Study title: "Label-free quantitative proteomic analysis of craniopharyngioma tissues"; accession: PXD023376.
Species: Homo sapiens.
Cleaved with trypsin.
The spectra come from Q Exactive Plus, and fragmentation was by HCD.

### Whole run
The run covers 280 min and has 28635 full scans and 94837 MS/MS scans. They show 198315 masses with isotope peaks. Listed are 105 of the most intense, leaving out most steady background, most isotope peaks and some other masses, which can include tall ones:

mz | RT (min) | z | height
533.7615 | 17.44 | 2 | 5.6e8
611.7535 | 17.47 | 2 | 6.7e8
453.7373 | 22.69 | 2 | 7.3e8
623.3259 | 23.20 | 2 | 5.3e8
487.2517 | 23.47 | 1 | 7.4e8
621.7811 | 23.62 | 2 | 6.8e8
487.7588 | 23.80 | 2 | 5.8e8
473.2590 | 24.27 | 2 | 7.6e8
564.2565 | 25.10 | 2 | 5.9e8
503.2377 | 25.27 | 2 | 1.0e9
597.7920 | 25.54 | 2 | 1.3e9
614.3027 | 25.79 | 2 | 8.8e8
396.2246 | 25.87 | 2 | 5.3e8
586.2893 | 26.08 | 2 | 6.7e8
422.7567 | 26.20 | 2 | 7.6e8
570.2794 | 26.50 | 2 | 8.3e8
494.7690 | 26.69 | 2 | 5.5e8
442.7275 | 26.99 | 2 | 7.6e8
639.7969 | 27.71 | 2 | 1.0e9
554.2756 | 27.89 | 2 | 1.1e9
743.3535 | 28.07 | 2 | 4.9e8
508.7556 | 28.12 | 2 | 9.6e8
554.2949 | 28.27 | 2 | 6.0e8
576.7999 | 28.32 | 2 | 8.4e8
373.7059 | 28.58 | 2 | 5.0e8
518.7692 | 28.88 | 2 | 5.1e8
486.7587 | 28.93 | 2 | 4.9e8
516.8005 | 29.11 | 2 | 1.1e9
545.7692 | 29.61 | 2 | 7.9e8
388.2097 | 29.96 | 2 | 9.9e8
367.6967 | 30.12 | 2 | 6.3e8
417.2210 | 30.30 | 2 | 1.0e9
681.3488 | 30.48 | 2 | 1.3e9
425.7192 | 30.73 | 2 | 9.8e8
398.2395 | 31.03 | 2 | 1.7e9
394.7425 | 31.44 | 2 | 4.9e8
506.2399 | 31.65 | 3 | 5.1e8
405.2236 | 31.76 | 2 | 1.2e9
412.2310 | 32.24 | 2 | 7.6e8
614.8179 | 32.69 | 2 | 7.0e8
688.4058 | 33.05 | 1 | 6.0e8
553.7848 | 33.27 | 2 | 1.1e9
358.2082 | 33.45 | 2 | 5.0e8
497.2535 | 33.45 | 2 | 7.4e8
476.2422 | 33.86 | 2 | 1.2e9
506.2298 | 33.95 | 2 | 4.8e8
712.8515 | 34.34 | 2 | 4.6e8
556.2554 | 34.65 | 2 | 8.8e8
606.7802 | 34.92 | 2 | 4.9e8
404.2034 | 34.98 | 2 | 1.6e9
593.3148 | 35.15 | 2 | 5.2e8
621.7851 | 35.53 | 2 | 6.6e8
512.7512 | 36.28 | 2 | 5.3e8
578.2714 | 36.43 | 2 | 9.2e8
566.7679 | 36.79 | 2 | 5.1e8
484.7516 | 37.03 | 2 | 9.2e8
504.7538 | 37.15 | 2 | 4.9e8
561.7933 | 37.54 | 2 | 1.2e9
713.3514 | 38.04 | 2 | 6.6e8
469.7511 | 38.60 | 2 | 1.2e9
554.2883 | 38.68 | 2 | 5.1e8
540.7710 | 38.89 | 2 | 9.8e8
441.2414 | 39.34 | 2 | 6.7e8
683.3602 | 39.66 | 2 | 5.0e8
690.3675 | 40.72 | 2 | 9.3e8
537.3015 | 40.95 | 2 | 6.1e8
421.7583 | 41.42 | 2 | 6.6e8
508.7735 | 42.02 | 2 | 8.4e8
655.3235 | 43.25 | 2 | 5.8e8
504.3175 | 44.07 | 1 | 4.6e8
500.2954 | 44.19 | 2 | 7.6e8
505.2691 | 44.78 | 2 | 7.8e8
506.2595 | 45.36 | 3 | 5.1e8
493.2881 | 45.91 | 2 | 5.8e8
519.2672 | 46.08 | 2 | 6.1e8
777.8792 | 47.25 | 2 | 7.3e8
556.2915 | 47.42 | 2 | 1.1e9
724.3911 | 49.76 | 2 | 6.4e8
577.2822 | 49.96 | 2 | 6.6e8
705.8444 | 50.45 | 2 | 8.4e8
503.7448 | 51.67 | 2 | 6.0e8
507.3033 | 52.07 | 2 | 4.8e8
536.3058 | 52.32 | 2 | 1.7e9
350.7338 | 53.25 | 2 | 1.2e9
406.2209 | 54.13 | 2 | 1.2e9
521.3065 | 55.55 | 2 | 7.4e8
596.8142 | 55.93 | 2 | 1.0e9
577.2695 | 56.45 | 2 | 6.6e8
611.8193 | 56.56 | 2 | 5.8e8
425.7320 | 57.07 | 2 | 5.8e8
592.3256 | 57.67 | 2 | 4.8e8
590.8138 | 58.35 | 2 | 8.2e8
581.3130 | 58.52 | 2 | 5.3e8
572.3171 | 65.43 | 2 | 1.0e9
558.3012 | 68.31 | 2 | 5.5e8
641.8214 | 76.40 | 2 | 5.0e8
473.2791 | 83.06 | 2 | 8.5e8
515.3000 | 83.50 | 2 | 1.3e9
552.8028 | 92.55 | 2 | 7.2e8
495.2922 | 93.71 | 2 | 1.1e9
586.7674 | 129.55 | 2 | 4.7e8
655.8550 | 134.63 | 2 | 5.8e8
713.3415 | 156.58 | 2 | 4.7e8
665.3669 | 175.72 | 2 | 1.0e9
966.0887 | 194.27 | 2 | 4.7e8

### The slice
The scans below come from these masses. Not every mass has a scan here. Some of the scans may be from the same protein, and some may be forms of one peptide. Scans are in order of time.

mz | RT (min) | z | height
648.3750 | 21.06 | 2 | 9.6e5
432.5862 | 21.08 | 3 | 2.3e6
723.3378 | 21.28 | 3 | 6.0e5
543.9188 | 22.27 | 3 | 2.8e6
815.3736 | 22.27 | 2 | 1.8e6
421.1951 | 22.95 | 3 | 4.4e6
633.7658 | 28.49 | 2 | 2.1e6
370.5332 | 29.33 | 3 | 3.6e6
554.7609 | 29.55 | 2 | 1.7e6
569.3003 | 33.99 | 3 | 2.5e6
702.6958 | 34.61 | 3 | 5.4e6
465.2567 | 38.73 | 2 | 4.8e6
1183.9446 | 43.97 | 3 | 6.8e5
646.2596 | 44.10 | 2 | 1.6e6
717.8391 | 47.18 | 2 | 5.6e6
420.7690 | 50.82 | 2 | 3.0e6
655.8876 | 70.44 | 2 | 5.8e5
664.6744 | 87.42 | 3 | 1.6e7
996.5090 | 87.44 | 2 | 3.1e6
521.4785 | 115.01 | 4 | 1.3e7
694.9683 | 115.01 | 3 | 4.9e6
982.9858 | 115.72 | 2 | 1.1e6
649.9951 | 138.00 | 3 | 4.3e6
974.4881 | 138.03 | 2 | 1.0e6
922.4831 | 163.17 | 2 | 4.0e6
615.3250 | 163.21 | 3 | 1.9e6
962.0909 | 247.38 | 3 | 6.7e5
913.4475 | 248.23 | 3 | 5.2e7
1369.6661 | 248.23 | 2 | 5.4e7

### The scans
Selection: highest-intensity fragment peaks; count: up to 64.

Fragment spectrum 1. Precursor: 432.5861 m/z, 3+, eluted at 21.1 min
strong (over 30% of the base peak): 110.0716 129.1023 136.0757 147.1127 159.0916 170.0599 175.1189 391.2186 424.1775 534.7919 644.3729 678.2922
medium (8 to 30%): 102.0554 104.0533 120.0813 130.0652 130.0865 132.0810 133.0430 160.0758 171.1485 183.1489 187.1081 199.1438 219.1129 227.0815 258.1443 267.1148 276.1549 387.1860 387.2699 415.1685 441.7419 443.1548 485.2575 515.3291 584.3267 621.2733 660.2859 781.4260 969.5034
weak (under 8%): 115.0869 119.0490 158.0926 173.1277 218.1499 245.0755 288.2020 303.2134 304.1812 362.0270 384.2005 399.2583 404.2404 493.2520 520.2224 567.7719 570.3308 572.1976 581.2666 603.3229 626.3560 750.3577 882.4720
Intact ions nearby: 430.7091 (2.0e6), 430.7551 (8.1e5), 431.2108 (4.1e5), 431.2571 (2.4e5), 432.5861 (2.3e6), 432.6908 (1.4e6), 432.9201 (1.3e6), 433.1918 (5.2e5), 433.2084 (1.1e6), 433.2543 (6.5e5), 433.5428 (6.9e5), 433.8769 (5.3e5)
Ions assigned: 102.06 -> imm E, 110.07 -> imm H, 158.09 -> y1-NH3, 175.12 -> y1, 288.20 -> y2, 387.27 -> y3, 441.74 -> y7(2+), 485.26 -> y8(2+), 515.33 -> y4, 534.79 -> y9(2+), 584.33 -> y10(2+), 626.36 -> y5-H2O, 644.37 -> y5, 882.47 -> y7, 969.50 -> y8
Match: KVVSTHEQVLR (0.99)
Protein: Keratin, type I cytoskeletal 14 (KRT14, P02533) (or a close relative)

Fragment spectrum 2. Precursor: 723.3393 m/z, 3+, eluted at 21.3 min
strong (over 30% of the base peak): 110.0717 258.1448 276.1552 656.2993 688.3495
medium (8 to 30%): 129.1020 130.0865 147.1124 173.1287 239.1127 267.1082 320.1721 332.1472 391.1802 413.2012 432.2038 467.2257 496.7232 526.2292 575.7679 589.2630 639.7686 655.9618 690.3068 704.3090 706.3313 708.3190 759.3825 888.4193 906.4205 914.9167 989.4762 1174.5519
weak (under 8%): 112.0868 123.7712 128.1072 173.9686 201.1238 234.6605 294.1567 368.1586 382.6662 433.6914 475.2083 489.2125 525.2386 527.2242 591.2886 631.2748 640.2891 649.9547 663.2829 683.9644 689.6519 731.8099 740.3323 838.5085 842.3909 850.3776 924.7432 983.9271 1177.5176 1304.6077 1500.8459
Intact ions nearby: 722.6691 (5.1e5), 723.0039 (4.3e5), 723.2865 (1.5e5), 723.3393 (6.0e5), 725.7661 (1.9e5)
Ions assigned: 112.09 -> imm R-NH3, 129.10 -> y1-H2O, 130.09 -> y1-NH3, 147.11 -> y1, 258.14 -> y2-H2O, 276.16 -> y2, 391.18 -> y3, 432.20 -> b4, 433.69 -> b8(2+), 906.42 -> y7
Match: KSDTSM[Oxidation]LSPLNAARC[Carbamidomethyl]QDEK with an M+1 precursor (0.40) / KSDTSMLSP[Oxidation]LNAARC[Carbamidomethyl]QDEK with an M+1 precursor (0.25) / KSDTSM[Oxidation]LSPLN[Deamidated]AARC[Carbamidomethyl]QDEK (0.10) / anything else (0.25)
Protein: Required for meiotic nuclear division protein 1 homolog (RMND1, Q9NWS8), if the peptide is right

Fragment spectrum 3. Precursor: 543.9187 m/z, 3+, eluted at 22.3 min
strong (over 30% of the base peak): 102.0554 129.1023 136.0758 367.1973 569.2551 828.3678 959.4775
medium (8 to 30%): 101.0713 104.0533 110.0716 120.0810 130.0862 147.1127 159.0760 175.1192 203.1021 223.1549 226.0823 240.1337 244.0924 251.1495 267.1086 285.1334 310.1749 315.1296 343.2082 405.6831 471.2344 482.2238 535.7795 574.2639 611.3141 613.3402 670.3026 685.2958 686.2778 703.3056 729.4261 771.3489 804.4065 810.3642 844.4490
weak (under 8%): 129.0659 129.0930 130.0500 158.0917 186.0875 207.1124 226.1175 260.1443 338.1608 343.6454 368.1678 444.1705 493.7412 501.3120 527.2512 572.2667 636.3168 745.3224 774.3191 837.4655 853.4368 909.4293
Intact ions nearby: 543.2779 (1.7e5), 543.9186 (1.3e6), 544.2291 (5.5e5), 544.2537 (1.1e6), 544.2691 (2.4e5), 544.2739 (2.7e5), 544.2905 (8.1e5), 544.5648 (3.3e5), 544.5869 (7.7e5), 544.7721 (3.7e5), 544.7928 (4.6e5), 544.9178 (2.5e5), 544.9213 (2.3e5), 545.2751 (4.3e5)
Ions assigned: 102.06 -> imm E, 104.05 -> imm M, 129.10 -> y1-H2O, 130.09 -> y1-NH3, 136.08 -> imm Y, 147.11 -> y1, 159.08 -> int(GT), 186.09 -> b3-H2O(2+), 203.10 -> int(TT), 226.08 -> int(EN-H2O), 244.09 -> int(EN), 260.14 -> b2, 285.13 -> y5(2+), 310.17 -> y2, 315.13 -> int(ENA), 343.65 -> b6-NH3(2+), 367.20 -> y3, 405.68 -> y8-H2O(2+), 444.17 -> int(ENAE), 482.22 -> y4, 569.26 -> y5, 574.26 -> b5, 670.30 -> y6, 685.30 -> b6-H2O, 686.28 -> b6-NH3, 703.31 -> b6, 771.35 -> y7, 810.36 -> y8-H2O, 828.37 -> y8, 909.43 -> y9-H2O
Match: MKENAEVGTTSN[Deamidated]GYK (0.99)
Protein: Desmocollin-2 (DSC2, Q02487)

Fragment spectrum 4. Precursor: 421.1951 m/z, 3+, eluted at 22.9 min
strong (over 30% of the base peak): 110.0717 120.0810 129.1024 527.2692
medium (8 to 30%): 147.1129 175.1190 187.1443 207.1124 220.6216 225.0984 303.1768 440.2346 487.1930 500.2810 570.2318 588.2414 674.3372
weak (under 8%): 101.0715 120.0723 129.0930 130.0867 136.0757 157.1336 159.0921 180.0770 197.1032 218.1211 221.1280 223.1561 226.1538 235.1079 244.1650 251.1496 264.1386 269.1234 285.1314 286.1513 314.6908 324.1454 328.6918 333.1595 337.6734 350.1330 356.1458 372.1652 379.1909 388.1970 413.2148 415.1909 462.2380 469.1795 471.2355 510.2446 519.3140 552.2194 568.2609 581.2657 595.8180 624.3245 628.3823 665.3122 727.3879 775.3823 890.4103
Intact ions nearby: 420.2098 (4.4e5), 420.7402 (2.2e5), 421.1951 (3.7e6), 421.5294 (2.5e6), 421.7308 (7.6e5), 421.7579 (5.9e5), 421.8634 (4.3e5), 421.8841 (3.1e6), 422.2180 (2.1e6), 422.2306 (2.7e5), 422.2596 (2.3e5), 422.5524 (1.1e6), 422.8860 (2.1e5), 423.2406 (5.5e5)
Ions assigned: 101.07 -> imm Q, 110.07 -> imm H, 120.08 -> imm F, 175.12 -> y1, 197.10 -> a2, 207.11 -> int(SF-CO), 220.62 -> y3(2+), 225.10 -> b2, 235.11 -> int(SF), 264.14 -> y4(2+), 286.15 -> y2-NH3, 303.18 -> y2, 337.67 -> y5(2+), 350.13 -> int(SFD), 372.17 -> b3, 379.19 -> y6-H2O(2+), 388.20 -> y6(2+), 415.19 -> precursor-H2O(3+), 440.23 -> y3, 469.18 -> b4-H2O, 487.19 -> b4, 510.24 -> y4-NH3, 527.27 -> y4, 570.23 -> b5-H2O, 588.24 -> b5, 674.34 -> y5, 775.38 -> y6, 890.41 -> y7
Match: HSFDTFSHQR (0.99)
Protein: Aldehyde dehydrogenase family 3 member A2 (ALDH3A2, P51648)

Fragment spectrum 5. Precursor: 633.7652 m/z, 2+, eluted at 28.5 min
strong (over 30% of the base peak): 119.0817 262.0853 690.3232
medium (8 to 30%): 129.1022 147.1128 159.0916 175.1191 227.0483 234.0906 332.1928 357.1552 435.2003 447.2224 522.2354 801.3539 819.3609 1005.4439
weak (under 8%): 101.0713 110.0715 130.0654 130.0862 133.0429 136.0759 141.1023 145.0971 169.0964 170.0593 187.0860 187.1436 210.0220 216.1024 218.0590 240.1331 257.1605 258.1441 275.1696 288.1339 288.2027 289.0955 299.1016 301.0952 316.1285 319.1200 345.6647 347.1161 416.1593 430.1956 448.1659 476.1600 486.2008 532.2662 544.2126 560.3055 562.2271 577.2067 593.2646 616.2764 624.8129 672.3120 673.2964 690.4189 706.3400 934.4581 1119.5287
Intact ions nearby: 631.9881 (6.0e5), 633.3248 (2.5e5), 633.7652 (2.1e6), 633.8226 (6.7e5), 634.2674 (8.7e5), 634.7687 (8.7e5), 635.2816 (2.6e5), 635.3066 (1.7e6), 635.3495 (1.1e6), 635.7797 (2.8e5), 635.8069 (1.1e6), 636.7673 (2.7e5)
Ions assigned: 101.07 -> imm Q, 129.10 -> y1-H2O, 130.09 -> y1-NH3, 133.04 -> imm C(cam), 141.10 -> int(PA-CO), 147.11 -> y1, 159.09 -> imm W, 169.10 -> int(PA), 234.09 -> a2, 257.16 -> y2-H2O, 258.14 -> y2-NH3, 262.09 -> b2, 275.17 -> y2, 288.13 -> y5-H2O(2+), 289.10 -> int(C[Carbamidomethyl]Q), 316.13 -> int(WE), 319.12 -> int(C[Carbamidomethyl]W-CO), 345.66 -> y6(2+), 347.12 -> int(C[Carbamidomethyl]W), 416.16 -> int(PASC[Carbamidomethyl]), 435.20 -> y3, 448.17 -> b3, 476.16 -> int(C[Carbamidomethyl]WE), 522.24 -> y4, 577.21 -> b4, 593.26 -> y5, 672.31 -> y6-H2O, 673.30 -> y6-NH3, 690.32 -> y6, 801.35 -> y7-H2O, 819.36 -> y7, 1005.44 -> y8
Match: TC[Carbamidomethyl]WEPASC[Carbamidomethyl]QK (0.99)
Protein: Keratin-associated protein 13-4 (KRTAP13-4, Q3LI77) (or a close relative)

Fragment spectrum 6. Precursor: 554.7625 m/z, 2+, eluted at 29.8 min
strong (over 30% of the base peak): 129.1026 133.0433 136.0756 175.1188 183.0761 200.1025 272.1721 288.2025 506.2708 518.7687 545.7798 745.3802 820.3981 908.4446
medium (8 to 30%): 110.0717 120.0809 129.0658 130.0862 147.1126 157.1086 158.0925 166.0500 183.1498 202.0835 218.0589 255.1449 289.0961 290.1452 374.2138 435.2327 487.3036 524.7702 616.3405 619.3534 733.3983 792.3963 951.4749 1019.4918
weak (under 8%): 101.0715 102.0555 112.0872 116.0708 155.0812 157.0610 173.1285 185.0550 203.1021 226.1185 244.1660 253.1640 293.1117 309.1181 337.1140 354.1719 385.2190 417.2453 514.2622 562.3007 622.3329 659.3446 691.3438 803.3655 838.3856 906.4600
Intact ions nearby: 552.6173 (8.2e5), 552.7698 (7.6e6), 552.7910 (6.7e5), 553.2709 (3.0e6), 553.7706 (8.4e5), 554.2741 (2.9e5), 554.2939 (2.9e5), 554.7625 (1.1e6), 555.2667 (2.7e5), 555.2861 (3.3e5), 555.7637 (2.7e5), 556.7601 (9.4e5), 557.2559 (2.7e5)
Ions assigned: 101.07 -> a2, 112.09 -> imm R-NH3, 129.07 -> b2, 133.04 -> imm C(cam), 136.08 -> imm Y, 157.11 -> y1-H2O, 158.09 -> y1-NH3, 175.12 -> y1, 255.14 -> y2-NH3, 272.17 -> y2, 289.10 -> b3, 435.23 -> y3, 506.27 -> y4, 619.35 -> y5, 733.40 -> y6
Match: AGC[Carbamidomethyl]SNIAYPR (0.99)
Protein: Sodium/myo-inositol cotransporter (SLC5A3, P53794)

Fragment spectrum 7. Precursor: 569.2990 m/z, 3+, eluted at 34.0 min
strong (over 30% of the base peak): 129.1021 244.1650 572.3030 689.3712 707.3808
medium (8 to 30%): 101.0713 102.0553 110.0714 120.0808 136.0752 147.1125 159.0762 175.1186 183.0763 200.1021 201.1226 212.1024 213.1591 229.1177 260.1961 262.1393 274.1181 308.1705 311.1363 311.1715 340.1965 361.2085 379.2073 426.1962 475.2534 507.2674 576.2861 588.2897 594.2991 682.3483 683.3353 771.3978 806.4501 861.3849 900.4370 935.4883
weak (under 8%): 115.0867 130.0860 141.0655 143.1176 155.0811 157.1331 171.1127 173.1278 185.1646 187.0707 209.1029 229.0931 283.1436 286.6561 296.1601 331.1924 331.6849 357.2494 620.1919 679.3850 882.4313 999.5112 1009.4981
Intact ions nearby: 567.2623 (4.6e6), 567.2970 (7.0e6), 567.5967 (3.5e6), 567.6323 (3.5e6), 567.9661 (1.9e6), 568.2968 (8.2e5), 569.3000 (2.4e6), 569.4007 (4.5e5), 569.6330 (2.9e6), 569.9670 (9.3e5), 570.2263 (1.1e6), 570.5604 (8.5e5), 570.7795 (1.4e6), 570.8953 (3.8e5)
Ions assigned: 101.07 -> imm Q, 102.06 -> imm E, 110.07 -> imm H, 129.10 -> y1-H2O, 130.09 -> y1-NH3, 143.12 -> a2, 147.11 -> y1, 171.11 -> b2, 173.13 -> int(SL-CO), 185.16 -> int(LV-CO), 200.10 -> int(AQ), 201.12 -> int(SL), 209.10 -> int(AH), 212.10 -> int(PN), 213.16 -> int(LV), 229.12 -> int(VE), 262.14 -> y2, 286.66 -> y5(2+), 308.17 -> b3, 311.17 -> int(PNV), 361.21 -> y3, 379.21 -> b4, 426.20 -> int(EAQP), 475.25 -> y4, 507.27 -> b5, 572.30 -> y5, 576.29 -> b6-H2O, 594.30 -> b6, 679.39 -> a7, 682.35 -> y6-H2O, 683.34 -> y6-NH3, 689.37 -> b7-H2O, 707.38 -> b7, 771.40 -> y7, 806.45 -> b8, 882.43 -> y8-H2O, 900.44 -> y8, 935.49 -> b9, 999.51 -> y9
Match: VAHAQSLVEAQPNVDK (0.99)
Protein: 2-oxoglutarate dehydrogenase complex component E1 (OGDH, Q02218)

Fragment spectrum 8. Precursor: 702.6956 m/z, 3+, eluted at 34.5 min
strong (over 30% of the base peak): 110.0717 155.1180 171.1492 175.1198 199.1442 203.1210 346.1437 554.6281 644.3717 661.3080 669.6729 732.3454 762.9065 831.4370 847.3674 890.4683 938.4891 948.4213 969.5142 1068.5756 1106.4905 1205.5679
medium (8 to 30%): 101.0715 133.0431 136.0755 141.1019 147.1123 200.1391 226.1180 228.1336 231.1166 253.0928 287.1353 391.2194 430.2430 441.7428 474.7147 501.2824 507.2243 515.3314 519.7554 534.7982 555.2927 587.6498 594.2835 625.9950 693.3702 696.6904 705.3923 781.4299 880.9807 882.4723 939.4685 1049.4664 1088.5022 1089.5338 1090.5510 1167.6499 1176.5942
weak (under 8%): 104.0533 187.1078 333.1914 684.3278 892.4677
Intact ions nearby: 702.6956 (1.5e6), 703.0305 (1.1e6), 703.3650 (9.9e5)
Compared with scan 1, the neutral mass is about 810.33 Da heavier. Shared peaks include that scan's y1, y4, y5, y7, y7(2+), y8 and y9(2+).
Ions assigned: 101.07 -> imm Q, 104.05 -> imm M, 110.07 -> imm H, 171.15 -> int(VV-CO), 175.12 -> y1, 187.11 -> int(VS), 199.14 -> int(VV), 200.14 -> int(QV-CO), 203.12 -> a2, 228.13 -> int(QV), 231.12 -> b2, 253.09 -> int(HD), 346.14 -> b3, 391.22 -> y6(2+), 441.74 -> y7(2+), 515.33 -> y4, 519.76 -> b9(2+), 534.80 -> y9(2+), 587.65 -> y15(3+), 626.00 -> y16(3+), 644.37 -> y5, 669.67 -> y17(3+), 696.69 -> precursor-H2O(3+), 705.39 -> y12(2+), 762.91 -> y13(2+), 781.43 -> y6, 831.44 -> y14(2+), 880.98 -> y15(2+), 882.47 -> y7, 938.49 -> y16(2+), 969.51 -> y8, 1068.58 -> y9, 1167.65 -> y10
Match: VMDVHDGK[Carbamidomethyl]VVSTHEQVLR (0.75) / anything else (0.25)
Protein: Keratin, type I cytoskeletal 14 (KRT14, P02533) (or a close relative), if the peptide is right

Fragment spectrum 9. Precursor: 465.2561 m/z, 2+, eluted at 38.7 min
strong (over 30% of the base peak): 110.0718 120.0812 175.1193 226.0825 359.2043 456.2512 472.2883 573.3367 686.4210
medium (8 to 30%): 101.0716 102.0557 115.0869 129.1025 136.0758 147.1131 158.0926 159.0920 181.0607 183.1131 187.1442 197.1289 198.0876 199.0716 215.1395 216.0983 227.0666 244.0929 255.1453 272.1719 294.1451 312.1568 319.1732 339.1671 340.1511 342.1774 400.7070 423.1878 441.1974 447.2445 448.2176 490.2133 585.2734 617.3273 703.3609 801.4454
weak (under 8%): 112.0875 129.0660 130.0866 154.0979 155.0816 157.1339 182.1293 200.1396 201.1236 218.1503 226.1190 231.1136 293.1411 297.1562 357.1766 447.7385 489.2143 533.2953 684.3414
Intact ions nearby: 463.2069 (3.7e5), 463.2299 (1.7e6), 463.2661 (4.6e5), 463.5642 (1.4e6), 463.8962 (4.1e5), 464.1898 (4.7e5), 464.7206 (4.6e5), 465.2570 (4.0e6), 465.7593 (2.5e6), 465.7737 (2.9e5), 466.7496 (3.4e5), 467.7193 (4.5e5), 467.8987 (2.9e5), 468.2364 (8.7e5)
Ions assigned: 101.07 -> a1, 112.09 -> imm R-NH3, 158.09 -> y1-NH3, 175.12 -> y1, 183.11 -> int(LS-H2O), 187.14 -> int(LT-CO), 197.13 -> int(LT-H2O), 201.12 -> int(LS), 215.14 -> int(LT), 216.10 -> a2, 226.08 -> b2-H2O, 227.07 -> b2-NH3, 244.09 -> b2, 255.15 -> y2-NH3, 272.17 -> y2, 339.17 -> b3-H2O, 340.15 -> b3-NH3, 342.18 -> y3-NH3, 357.18 -> b3, 359.20 -> y3, 441.20 -> b4-NH3, 456.25 -> precursor-H2O(2+), 472.29 -> y4, 573.34 -> y5, 686.42 -> y6, 801.45 -> y7
Match: QDLTLSPR (0.99)
Protein: Isoform 2 of Intraflagellar transport protein 81 homolog (IFT81, Q8WYA0-3)

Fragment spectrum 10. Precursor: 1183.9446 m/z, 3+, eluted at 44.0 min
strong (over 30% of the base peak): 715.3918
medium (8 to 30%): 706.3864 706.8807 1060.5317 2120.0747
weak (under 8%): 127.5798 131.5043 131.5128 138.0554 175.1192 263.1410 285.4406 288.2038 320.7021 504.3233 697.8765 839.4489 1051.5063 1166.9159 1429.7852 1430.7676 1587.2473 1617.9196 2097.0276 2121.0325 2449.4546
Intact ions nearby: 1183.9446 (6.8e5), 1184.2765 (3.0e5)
Ions assigned: 175.12 -> y1, 1060.53 -> y17(2+), 1429.79 -> b14, 2120.07 -> y17
Match: AVLDTADIAIVALYFILVMC[Carbamidomethyl]IGFFAMWKSNR with an M+1 precursor (0.20) / AAC[Carbamidomethyl]IAAGHWAAMGLGRSFQAARTLLPPPASIAC[Carbamidomethyl]R (0.10) / AVLDTADIAIVALYFILVMC[Carbamidomethyl]IGFFAMWKSN[Deamidated]R (0.05) / anything else (0.65)
Protein: Sodium/myo-inositol cotransporter (SLC5A3, P53794), if the peptide is right

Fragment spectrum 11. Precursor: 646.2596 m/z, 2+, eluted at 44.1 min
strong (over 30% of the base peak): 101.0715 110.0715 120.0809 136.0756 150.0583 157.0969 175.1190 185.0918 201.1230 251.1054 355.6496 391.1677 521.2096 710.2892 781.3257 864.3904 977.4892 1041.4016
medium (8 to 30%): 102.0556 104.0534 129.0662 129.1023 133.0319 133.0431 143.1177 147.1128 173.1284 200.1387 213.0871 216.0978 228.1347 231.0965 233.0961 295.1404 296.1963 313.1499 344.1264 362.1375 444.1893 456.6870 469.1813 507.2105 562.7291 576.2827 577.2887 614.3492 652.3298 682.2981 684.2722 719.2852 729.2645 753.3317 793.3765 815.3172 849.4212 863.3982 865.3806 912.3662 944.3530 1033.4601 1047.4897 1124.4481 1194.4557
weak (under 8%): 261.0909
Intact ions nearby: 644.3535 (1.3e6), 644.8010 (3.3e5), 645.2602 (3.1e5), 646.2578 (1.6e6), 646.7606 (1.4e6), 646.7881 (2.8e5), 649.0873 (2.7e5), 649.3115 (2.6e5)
Ions assigned: 101.07 -> imm Q, 102.06 -> imm E, 104.05 -> imm M, 110.07 -> imm H, 150.06 -> y1, 157.10 -> a2, 185.09 -> b2, 213.09 -> int(ET-H2O), 216.10 -> int(SQ), 231.10 -> int(ET), 233.10 -> y2-H2O, 251.11 -> y2, 261.09 -> int(ME), 295.14 -> b3-H2O, 313.15 -> b3, 355.65 -> b6(2+), 362.14 -> y3-H2O, 391.17 -> b7(2+), 444.19 -> b4, 456.69 -> b8(2+), 521.21 -> b9(2+), 562.73 -> b10-H2O(2+), 682.30 -> a6, 710.29 -> b6, 719.29 -> y6, 753.33 -> a7, 781.33 -> b7, 912.37 -> b8, 1041.40 -> b9, 1124.45 -> b10-H2O, 1194.46 -> y10
Match: PSQMEHAMETM (0.99)
Protein: Protein S100-A10 (S100A10, P60903)

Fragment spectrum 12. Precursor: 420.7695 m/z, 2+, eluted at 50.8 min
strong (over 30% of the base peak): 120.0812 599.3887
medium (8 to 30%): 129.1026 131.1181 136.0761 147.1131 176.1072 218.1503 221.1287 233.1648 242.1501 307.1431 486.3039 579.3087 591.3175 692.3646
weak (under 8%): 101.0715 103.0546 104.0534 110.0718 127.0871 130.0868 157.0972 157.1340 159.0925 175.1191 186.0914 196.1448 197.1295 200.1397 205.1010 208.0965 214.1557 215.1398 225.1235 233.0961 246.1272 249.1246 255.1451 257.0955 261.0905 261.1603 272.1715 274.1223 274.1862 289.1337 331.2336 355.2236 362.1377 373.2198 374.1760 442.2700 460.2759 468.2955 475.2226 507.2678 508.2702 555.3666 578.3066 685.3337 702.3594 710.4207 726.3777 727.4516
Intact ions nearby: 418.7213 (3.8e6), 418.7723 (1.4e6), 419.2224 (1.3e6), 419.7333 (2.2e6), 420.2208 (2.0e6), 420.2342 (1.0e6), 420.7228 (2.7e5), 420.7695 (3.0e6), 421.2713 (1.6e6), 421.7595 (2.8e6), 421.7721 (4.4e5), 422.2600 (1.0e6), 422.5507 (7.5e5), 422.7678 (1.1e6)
Ions assigned: 101.07 -> imm Q, 175.12 -> y1, 214.16 -> a2, 225.12 -> b2-NH3, 242.15 -> b2, 255.15 -> y2-NH3, 272.17 -> y2, 355.22 -> y6-H2O(2+), 373.22 -> y3, 468.30 -> y4-H2O, 486.30 -> y4, 599.39 -> y5, 710.42 -> y6-NH3, 727.45 -> y6
Match: LQILTPR (0.99)
Protein: Zinc finger protein 185 (ZNF185, O15231)

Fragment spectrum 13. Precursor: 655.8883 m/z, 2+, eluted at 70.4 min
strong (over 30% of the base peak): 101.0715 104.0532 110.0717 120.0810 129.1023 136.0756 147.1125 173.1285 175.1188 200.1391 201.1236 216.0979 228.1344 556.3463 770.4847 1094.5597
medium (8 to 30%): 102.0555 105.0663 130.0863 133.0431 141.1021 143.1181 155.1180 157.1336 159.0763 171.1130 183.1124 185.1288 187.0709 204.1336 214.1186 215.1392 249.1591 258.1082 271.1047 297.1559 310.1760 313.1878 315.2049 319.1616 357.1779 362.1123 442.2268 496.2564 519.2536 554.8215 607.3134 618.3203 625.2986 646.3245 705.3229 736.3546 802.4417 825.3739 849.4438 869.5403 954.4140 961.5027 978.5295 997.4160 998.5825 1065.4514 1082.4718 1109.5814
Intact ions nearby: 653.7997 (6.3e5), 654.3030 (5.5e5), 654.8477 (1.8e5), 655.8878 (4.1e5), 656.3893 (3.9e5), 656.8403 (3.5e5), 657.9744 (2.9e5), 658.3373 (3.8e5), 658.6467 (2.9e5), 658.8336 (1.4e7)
Ions assigned: 101.07 -> imm Q, 102.06 -> imm E, 129.10 -> y1-H2O, 130.09 -> y1-NH3, 147.11 -> y1, 157.13 -> a2, 185.13 -> b2, 313.19 -> b3, 442.23 -> b4, 554.82 -> y10-H2O(2+), 556.35 -> y5, 770.48 -> y7, 869.54 -> y8, 998.58 -> y9
Match: LAQEVLTPAQIK (0.99)
Protein: LanC-like protein 3 (LANCL3, Q6ZV70)

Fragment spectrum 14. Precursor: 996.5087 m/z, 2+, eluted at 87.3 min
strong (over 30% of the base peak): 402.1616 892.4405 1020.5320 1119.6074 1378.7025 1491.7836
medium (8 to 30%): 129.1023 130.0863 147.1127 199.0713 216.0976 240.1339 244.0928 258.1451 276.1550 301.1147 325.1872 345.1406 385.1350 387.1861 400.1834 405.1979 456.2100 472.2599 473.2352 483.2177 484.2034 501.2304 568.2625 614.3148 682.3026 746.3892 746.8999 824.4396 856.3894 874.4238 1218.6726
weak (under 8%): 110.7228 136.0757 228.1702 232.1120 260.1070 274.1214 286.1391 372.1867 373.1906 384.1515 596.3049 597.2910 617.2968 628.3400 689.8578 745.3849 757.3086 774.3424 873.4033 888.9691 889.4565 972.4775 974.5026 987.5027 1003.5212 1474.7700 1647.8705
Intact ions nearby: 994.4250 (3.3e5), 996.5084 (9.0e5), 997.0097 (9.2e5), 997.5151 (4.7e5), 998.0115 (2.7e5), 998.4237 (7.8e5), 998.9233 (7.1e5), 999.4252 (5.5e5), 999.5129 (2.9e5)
Ions assigned: 129.10 -> y1-H2O, 130.09 -> y1-NH3, 136.08 -> imm Y, 147.11 -> y1, 199.07 -> b2-NH3, 216.10 -> b2, 228.17 -> int(VK), 232.11 -> int(C[Carbamidomethyl]V-CO), 244.09 -> int(NE), 258.15 -> y2-H2O, 260.11 -> int(C[Carbamidomethyl]V), 274.12 -> int(LC[Carbamidomethyl]), 276.16 -> y2, 286.14 -> int(EGV), 301.11 -> int(NEG), 325.19 -> int(PLN), 345.14 -> b3, 373.19 -> int(VLC[Carbamidomethyl]), 384.15 -> b4-H2O, 385.14 -> b4-NH3, 387.19 -> y3-H2O, 400.18 -> int(NEGV), 402.16 -> b4, 405.20 -> y3, 472.26 -> int(VLC[Carbamidomethyl]V), 473.24 -> a5, 483.22 -> b5-H2O, 484.20 -> b5-NH3, 501.23 -> b5, 568.26 -> y4, 596.30 -> b6-H2O, 597.29 -> b6-NH3, 614.31 -> b6, 617.30 -> int(PLNYE), 682.30 -> y5, 689.86 -> y11(2+), 746.39 -> y12(2+), 757.31 -> b7-NH3, 774.34 -> b7, 824.44 -> y14(2+), 856.39 -> b8-NH3, 873.40 -> b8, 874.42 -> y7-H2O, 888.97 -> y15(2+), 892.44 -> y7, 972.48 -> b9, 987.50 -> precursor-H2O(2+), 1020.53 -> y8, 1119.61 -> y9, 1218.67 -> y10, 1378.70 -> y11, 1474.77 -> y12-NH3, 1491.78 -> y12, 1647.87 -> y14
Match: TNEGVLC[Carbamidomethyl]VVKPLNYEEK (0.99)
Protein: Desmocollin-2 (DSC2, Q02487)

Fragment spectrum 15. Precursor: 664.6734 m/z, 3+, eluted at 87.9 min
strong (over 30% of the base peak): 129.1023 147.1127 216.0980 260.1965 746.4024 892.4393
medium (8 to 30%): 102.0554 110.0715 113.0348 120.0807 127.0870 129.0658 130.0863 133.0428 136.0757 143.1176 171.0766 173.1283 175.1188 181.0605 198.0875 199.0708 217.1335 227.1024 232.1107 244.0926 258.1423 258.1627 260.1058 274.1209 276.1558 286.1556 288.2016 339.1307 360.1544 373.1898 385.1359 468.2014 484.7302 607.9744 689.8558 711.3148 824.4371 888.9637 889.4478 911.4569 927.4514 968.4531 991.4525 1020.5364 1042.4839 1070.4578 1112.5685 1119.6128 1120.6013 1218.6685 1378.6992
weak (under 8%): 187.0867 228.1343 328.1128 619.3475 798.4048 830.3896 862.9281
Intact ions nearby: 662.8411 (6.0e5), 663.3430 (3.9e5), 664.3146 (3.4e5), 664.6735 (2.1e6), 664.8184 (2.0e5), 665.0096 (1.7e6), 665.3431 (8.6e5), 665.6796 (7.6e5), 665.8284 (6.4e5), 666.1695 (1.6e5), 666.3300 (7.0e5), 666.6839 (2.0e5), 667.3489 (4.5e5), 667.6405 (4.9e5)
The same neutral mass as scan 14, at another charge. The peaks in common include scan 14's y8, y9, y10, y11, y11(2+), y12(2+), y14(2+) and y15(2+).
Ions assigned: 102.06 -> imm E, 129.10 -> y1-H2O, 130.09 -> y1-NH3, 133.04 -> imm C(cam), 136.08 -> imm Y, 147.11 -> y1, 198.09 -> b2-H2O, 199.07 -> b2-NH3, 216.10 -> b2, 258.14 -> y2-H2O, 276.16 -> y2, 328.11 -> b3-NH3, 373.19 -> int(VLC[Carbamidomethyl]), 385.14 -> b4-NH3, 689.86 -> y11(2+), 746.40 -> y12(2+), 824.44 -> y14(2+), 888.96 -> y15(2+), 892.44 -> y7, 1020.54 -> y8, 1119.61 -> y9, 1218.67 -> y10, 1378.70 -> y11
Match: TNEGVLC[Carbamidomethyl]VVKPLNYEEK (0.99)
Protein: Desmocollin-2 (DSC2, Q02487)

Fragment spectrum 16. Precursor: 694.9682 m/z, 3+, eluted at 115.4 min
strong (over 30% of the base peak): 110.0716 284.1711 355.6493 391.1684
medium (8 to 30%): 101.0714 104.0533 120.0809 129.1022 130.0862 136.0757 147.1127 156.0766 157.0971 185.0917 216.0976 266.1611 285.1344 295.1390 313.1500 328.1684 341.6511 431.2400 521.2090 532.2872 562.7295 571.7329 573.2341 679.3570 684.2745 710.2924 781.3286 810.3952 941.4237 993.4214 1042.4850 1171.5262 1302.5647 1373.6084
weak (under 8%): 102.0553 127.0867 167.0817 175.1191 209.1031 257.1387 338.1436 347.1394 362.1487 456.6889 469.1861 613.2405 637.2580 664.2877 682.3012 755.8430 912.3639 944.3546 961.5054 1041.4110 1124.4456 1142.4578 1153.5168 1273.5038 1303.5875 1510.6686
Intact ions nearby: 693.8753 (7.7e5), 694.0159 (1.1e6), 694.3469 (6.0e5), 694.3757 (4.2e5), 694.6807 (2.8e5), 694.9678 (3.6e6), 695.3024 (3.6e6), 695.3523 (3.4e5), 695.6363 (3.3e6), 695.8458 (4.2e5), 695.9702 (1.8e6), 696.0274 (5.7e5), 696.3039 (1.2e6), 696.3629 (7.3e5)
Against scan 11, this peptide measures about 791.38 Da heavier. Shared peaks include scan 11's b6, b6(2+), b7, b7(2+), b8, b8(2+), b9 and b9(2+). Shifted by that mass: that scan's y2 to 1042.49 (y8 here), y6 to 1510.67 (y12 here).
Ions assigned: 101.07 -> imm Q, 102.06 -> imm E, 104.05 -> imm M, 110.07 -> imm H, 120.08 -> imm F, 129.10 -> y1-H2O, 130.09 -> y1-NH3, 147.11 -> y1, 157.10 -> a2, 167.08 -> b2-H2O, 185.09 -> b2, 209.10 -> int(HA), 216.10 -> int(SQ), 257.14 -> int(FH-CO), 266.16 -> y2-H2O, 284.17 -> y2, 285.13 -> int(FH), 295.14 -> b3-H2O, 313.15 -> b3, 338.14 -> int(EHA), 347.14 -> b6-NH3(2+), 355.65 -> b6(2+), 391.17 -> b7(2+), 431.24 -> y3, 456.69 -> b8(2+), 469.19 -> int(MEHA), 521.21 -> b9(2+), 532.29 -> y4, 562.73 -> b10-H2O(2+), 571.73 -> b10(2+), 573.23 -> b5, 637.26 -> b11(2+), 679.36 -> y5, 682.30 -> a6, 710.29 -> b6, 781.33 -> b7, 810.40 -> y6, 912.36 -> b8, 993.42 -> y16(2+), 1041.41 -> b9, 1042.49 -> y8, 1124.45 -> b10-H2O, 1142.46 -> b10, 1153.52 -> y9-H2O, 1171.53 -> y9, 1273.50 -> b11, 1302.56 -> y10, 1373.61 -> y11, 1510.67 -> y12
Match: PSQMEHAMETMMFTFHK (0.99)
Protein: Protein S100-A10 (S100A10, P60903)

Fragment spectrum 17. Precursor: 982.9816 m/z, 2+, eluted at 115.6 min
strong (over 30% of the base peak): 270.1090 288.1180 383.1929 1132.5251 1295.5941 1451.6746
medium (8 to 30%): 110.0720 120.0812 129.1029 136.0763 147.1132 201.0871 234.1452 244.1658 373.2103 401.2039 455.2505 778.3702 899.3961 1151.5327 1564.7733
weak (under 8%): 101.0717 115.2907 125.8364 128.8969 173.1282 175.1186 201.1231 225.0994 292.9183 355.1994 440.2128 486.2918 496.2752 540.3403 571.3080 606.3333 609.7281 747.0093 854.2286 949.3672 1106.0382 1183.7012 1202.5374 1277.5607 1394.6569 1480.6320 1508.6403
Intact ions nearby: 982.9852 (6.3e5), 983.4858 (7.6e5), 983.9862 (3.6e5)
Ions assigned: 101.07 -> imm Q, 129.10 -> y1-H2O, 136.08 -> imm Y, 147.11 -> y1, 173.13 -> int(SL-CO), 201.09 -> b2, 201.12 -> int(SL), 234.15 -> y2, 270.11 -> b3-H2O, 288.12 -> b3, 373.21 -> a4, 383.19 -> b4-H2O, 401.20 -> b4, 496.28 -> b5-H2O, 571.31 -> b6, 606.33 -> y5, 778.37 -> y7, 1132.53 -> y10, 1277.56 -> y11-H2O, 1295.59 -> y11, 1394.66 -> y12, 1451.67 -> y13, 1564.77 -> y14
Match: AESLIGVYPEQGDC[Carbamidomethyl]VISK (0.99)
Protein: Structural maintenance of chromosomes protein 1A (SMC1A, Q14683)

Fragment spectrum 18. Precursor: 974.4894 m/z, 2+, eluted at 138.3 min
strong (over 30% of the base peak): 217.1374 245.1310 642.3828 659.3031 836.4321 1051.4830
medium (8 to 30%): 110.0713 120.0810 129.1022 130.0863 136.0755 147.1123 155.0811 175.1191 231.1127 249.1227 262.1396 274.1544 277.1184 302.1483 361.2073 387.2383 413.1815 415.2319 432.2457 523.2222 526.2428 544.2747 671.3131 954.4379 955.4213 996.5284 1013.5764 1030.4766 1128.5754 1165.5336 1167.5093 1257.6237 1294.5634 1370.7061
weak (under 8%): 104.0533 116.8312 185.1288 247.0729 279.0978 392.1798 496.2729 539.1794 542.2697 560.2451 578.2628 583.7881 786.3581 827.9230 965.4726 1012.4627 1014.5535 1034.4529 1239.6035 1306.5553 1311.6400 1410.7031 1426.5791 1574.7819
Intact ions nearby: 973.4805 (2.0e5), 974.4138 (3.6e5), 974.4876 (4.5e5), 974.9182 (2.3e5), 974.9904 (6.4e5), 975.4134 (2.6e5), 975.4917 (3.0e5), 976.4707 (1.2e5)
Ions assigned: 120.08 -> imm F, 129.10 -> y1-H2O, 130.09 -> y1-NH3, 147.11 -> y1, 249.12 -> a2, 262.14 -> y2, 277.12 -> b2, 302.15 -> int(FPG), 361.21 -> y3, 413.18 -> b4-H2O, 415.23 -> int(PGFL), 432.25 -> y4, 496.27 -> int(PLAVD), 544.27 -> int(PGFLE), 560.25 -> b5-H2O, 578.26 -> b5, 642.38 -> y6, 659.30 -> int(PGFLEN[Deamidated]), 827.92 -> y15-NH3(2+), 836.43 -> y15(2+), 965.47 -> precursor-H2O(2+), 996.53 -> y9-NH3, 1013.58 -> y9, 1128.58 -> y10, 1239.60 -> y11-H2O, 1257.62 -> y11, 1370.71 -> y12, 1574.78 -> y14
Match: EFPGFLEN[Deamidated]QKDPLAVDK (0.85) / EFPGFLENQ[Deamidated]KDPLAVDK (0.10)
Too few site-determining ions to place the modification firmly.
Protein: Protein S100-A10 (S100A10, P60903)

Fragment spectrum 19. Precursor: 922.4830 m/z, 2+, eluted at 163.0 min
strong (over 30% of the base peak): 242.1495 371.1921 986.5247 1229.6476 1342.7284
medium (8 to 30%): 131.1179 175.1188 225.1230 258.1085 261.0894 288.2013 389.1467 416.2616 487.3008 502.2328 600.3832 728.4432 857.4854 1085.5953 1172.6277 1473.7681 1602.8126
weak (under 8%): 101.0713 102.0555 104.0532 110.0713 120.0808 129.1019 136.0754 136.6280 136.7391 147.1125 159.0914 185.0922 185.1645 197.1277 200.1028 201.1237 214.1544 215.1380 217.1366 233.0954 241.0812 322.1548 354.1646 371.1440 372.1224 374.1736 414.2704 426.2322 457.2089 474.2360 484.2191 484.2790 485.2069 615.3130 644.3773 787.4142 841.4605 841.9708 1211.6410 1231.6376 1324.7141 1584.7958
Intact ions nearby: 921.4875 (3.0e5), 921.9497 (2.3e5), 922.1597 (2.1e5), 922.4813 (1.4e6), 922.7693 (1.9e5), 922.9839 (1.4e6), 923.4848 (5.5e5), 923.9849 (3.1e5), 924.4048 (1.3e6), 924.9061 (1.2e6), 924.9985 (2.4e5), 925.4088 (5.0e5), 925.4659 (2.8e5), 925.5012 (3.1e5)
Ions assigned: 101.07 -> imm Q, 102.06 -> imm E, 104.05 -> imm M, 175.12 -> y1, 200.10 -> int(AQ), 214.15 -> a2, 225.12 -> b2-NH3, 233.10 -> int(EM-CO), 242.15 -> b2, 258.11 -> int(QE), 261.09 -> int(EM), 288.20 -> y2, 354.16 -> b3-NH3, 371.19 -> b3, 374.17 -> int(EMI), 389.15 -> int(QEM), 416.26 -> y3, 474.24 -> a4, 484.22 -> b4-H2O, 485.21 -> b4-NH3, 487.30 -> y4, 502.23 -> b4, 600.38 -> y5, 615.31 -> b5, 728.44 -> y6, 857.49 -> y7, 986.52 -> y8, 1085.60 -> y9, 1172.63 -> y10, 1211.64 -> y11-H2O, 1229.65 -> y11, 1324.71 -> y12-H2O, 1342.73 -> y12, 1473.77 -> y13, 1584.80 -> y14-H2O, 1602.81 -> y14
Match: IQEMIGSVEEQLAQLR (0.99)
Protein: Keratin, type I cytoskeletal 14 (KRT14, P02533) (or a close relative)

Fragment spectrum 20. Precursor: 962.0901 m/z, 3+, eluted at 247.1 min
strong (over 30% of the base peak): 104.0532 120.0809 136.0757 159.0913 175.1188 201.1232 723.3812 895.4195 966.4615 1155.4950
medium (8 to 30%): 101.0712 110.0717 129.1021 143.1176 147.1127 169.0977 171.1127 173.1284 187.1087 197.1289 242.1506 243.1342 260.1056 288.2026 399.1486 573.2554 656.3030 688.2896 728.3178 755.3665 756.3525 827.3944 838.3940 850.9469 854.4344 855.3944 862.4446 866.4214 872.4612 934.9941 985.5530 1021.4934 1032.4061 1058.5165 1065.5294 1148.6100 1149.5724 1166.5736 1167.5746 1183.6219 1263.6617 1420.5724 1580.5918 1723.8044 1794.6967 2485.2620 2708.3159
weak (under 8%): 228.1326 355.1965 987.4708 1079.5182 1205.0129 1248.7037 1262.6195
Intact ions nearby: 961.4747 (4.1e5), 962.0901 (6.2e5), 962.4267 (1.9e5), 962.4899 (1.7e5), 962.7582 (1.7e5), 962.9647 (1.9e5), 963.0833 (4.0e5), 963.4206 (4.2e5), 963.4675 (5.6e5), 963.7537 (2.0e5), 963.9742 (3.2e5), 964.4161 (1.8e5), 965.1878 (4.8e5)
Ions assigned: 104.05 -> imm M, 110.07 -> imm H, 143.12 -> a2, 171.11 -> b2, 175.12 -> y1, 573.26 -> y4, 688.29 -> y5, 1032.41 -> y8, 1155.50 -> y19(2+), 1205.01 -> y20(2+), 1420.57 -> y11, 1580.59 -> y12, 1794.70 -> y14
Match: LGMSSVTSLDVTLC[Carbamidomethyl]DC[Carbamidomethyl]ITENDC[Carbamidomethyl]THR (0.90)
Protein: Desmocollin-2 (DSC2, Q02487)

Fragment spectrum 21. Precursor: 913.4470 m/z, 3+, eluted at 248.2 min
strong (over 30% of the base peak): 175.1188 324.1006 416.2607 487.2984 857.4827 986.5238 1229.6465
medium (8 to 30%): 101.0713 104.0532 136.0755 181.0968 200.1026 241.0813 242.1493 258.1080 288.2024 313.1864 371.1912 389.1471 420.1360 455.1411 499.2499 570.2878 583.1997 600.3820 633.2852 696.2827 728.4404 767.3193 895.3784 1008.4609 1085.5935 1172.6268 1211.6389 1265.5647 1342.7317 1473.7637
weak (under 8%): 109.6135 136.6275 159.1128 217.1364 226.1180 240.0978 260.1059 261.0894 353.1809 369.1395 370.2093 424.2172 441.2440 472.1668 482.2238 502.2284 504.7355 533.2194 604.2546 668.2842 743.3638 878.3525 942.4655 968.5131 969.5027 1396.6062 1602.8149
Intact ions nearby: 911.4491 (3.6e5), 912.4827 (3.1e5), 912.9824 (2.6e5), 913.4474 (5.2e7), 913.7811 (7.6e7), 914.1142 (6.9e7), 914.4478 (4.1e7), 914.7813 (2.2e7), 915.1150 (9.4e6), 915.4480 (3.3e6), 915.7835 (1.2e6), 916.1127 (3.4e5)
Against scan 19, the neutral mass is about 894.37 Da heavier. Shared peaks include that scan's y7, y8, y9, y10, y11, y12, y13 and y14. Moved by the same mass: that scan's b3 to 1265.56 (b10 here), b4 to 1396.61 (b11 here).
Ions assigned: 101.07 -> imm Q, 104.05 -> imm M, 136.08 -> imm Y, 175.12 -> y1, 200.10 -> int(AQ), 240.10 -> int(QE-H2O), 242.15 -> int(QL), 258.11 -> int(QE), 260.11 -> int(MQ), 261.09 -> int(EM), 288.20 -> y2, 313.19 -> int(QLA), 324.10 -> b2, 353.18 -> int(IQE-H2O), 370.21 -> int(QIQ), 371.19 -> int(IQE), 389.15 -> int(QEM), 416.26 -> y3, 420.14 -> int(C[Carbamidomethyl]MQ), 441.24 -> int(QLAQ), 455.14 -> b3, 487.30 -> y4, 499.25 -> int(QIQE), 502.23 -> int(IQEM), 533.22 -> int(C[Carbamidomethyl]MQL), 583.20 -> b4, 600.38 -> y5, 668.28 -> a5, 696.28 -> b5, 728.44 -> y6, 767.32 -> b6, 857.48 -> y7, 878.35 -> b7-NH3, 895.38 -> b7, 968.51 -> y8-H2O, 969.50 -> y8-NH3, 986.52 -> y8, 1008.46 -> b8, 1085.59 -> y9, 1172.63 -> y10, 1211.64 -> y11-H2O, 1229.65 -> y11, 1265.56 -> b10, 1342.73 -> y12, 1396.61 -> b11, 1473.76 -> y13, 1602.81 -> y14
Match: YC[Carbamidomethyl]MQLAQIQEMIGSVEEQLAQLR (0.99)
Protein: Keratin, type I cytoskeletal 14 (KRT14, P02533) (or a close relative)

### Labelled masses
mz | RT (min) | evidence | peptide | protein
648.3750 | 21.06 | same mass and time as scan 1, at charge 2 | KVVSTHEQVLR | KRT14 (or a close relative)
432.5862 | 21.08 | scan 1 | KVVSTHEQVLR | KRT14 (or a close relative)
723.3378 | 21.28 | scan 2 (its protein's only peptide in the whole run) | KSDTSM[Oxidation]LSPLNAARC[Carbamidomethyl]QDEK with an M+1 precursor (only a guess) | RMND1, if the peptide is right (rests on one peptide)
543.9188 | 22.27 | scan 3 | MKENAEVGTTSN[Deamidated]GYK | DSC2
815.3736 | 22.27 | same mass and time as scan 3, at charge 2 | MKENAEVGTTSN[Deamidated]GYK | DSC2
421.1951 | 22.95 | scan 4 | HSFDTFSHQR | ALDH3A2
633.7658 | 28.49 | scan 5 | TC[Carbamidomethyl]WEPASC[Carbamidomethyl]QK | KRTAP13-4 (or a close relative)
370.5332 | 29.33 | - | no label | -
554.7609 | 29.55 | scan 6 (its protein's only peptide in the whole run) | AGC[Carbamidomethyl]SNIAYPR | SLC5A3 (rests on one peptide)
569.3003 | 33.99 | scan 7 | VAHAQSLVEAQPNVDK | OGDH
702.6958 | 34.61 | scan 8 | VMDVHDGK[Carbamidomethyl]VVSTHEQVLR (uncertain) | KRT14 (or a close relative), if the peptide is right
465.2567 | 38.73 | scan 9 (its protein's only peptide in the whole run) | QDLTLSPR | IFT81 (rests on one peptide)
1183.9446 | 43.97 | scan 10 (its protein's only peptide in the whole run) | AVLDTADIAIVALYFILVMC[Carbamidomethyl]IGFFAMWKSNR with an M+1 precursor (only a guess) | SLC5A3, if the peptide is right (rests on one peptide)
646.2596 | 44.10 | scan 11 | PSQMEHAMETM | S100A10
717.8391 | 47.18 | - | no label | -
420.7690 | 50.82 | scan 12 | LQILTPR | ZNF185
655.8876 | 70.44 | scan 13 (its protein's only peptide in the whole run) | LAQEVLTPAQIK | LANCL3 (rests on one peptide)
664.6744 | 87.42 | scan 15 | TNEGVLC[Carbamidomethyl]VVKPLNYEEK | DSC2
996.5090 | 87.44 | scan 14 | TNEGVLC[Carbamidomethyl]VVKPLNYEEK | DSC2
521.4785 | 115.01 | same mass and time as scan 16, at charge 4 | PSQMEHAMETMMFTFHK | S100A10
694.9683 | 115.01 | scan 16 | PSQMEHAMETMMFTFHK | S100A10
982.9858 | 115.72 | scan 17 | AESLIGVYPEQGDC[Carbamidomethyl]VISK | SMC1A
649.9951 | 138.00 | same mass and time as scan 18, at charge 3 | EFPGFLEN[Deamidated]QKDPLAVDK (site uncertain) | S100A10
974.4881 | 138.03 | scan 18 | EFPGFLEN[Deamidated]QKDPLAVDK (site uncertain) | S100A10
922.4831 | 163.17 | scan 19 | IQEMIGSVEEQLAQLR | KRT14 (or a close relative)
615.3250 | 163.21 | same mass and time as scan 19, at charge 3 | IQEMIGSVEEQLAQLR | KRT14 (or a close relative)
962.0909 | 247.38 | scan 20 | LGMSSVTSLDVTLC[Carbamidomethyl]DC[Carbamidomethyl]ITENDC[Carbamidomethyl]THR | DSC2
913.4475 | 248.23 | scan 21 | YC[Carbamidomethyl]MQLAQIQEMIGSVEEQLAQLR | KRT14 (or a close relative)
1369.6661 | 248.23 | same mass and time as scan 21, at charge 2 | YC[Carbamidomethyl]MQLAQIQEMIGSVEEQLAQLR | KRT14 (or a close relative)

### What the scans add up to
- Scans 1, 19 and 21: 3 peptides of Keratin, type I cytoskeletal 14 (KRT14, P02533). These scans cover residues 366-388 and 459-469 of its 472 residues. Scan 8 may belong here too.
- Scans 3, 14, 15 and 20: 3 peptides of Desmocollin-2 (DSC2, Q02487). These scans cover residues 412-428, 480-494 and 656-680 of its 901 residues.
- Scans 11, 16 and 18: 3 peptides of Protein S100-A10 (S100A10, P60903). These scans cover residues 2-18 and 38-54 of its 97 residues.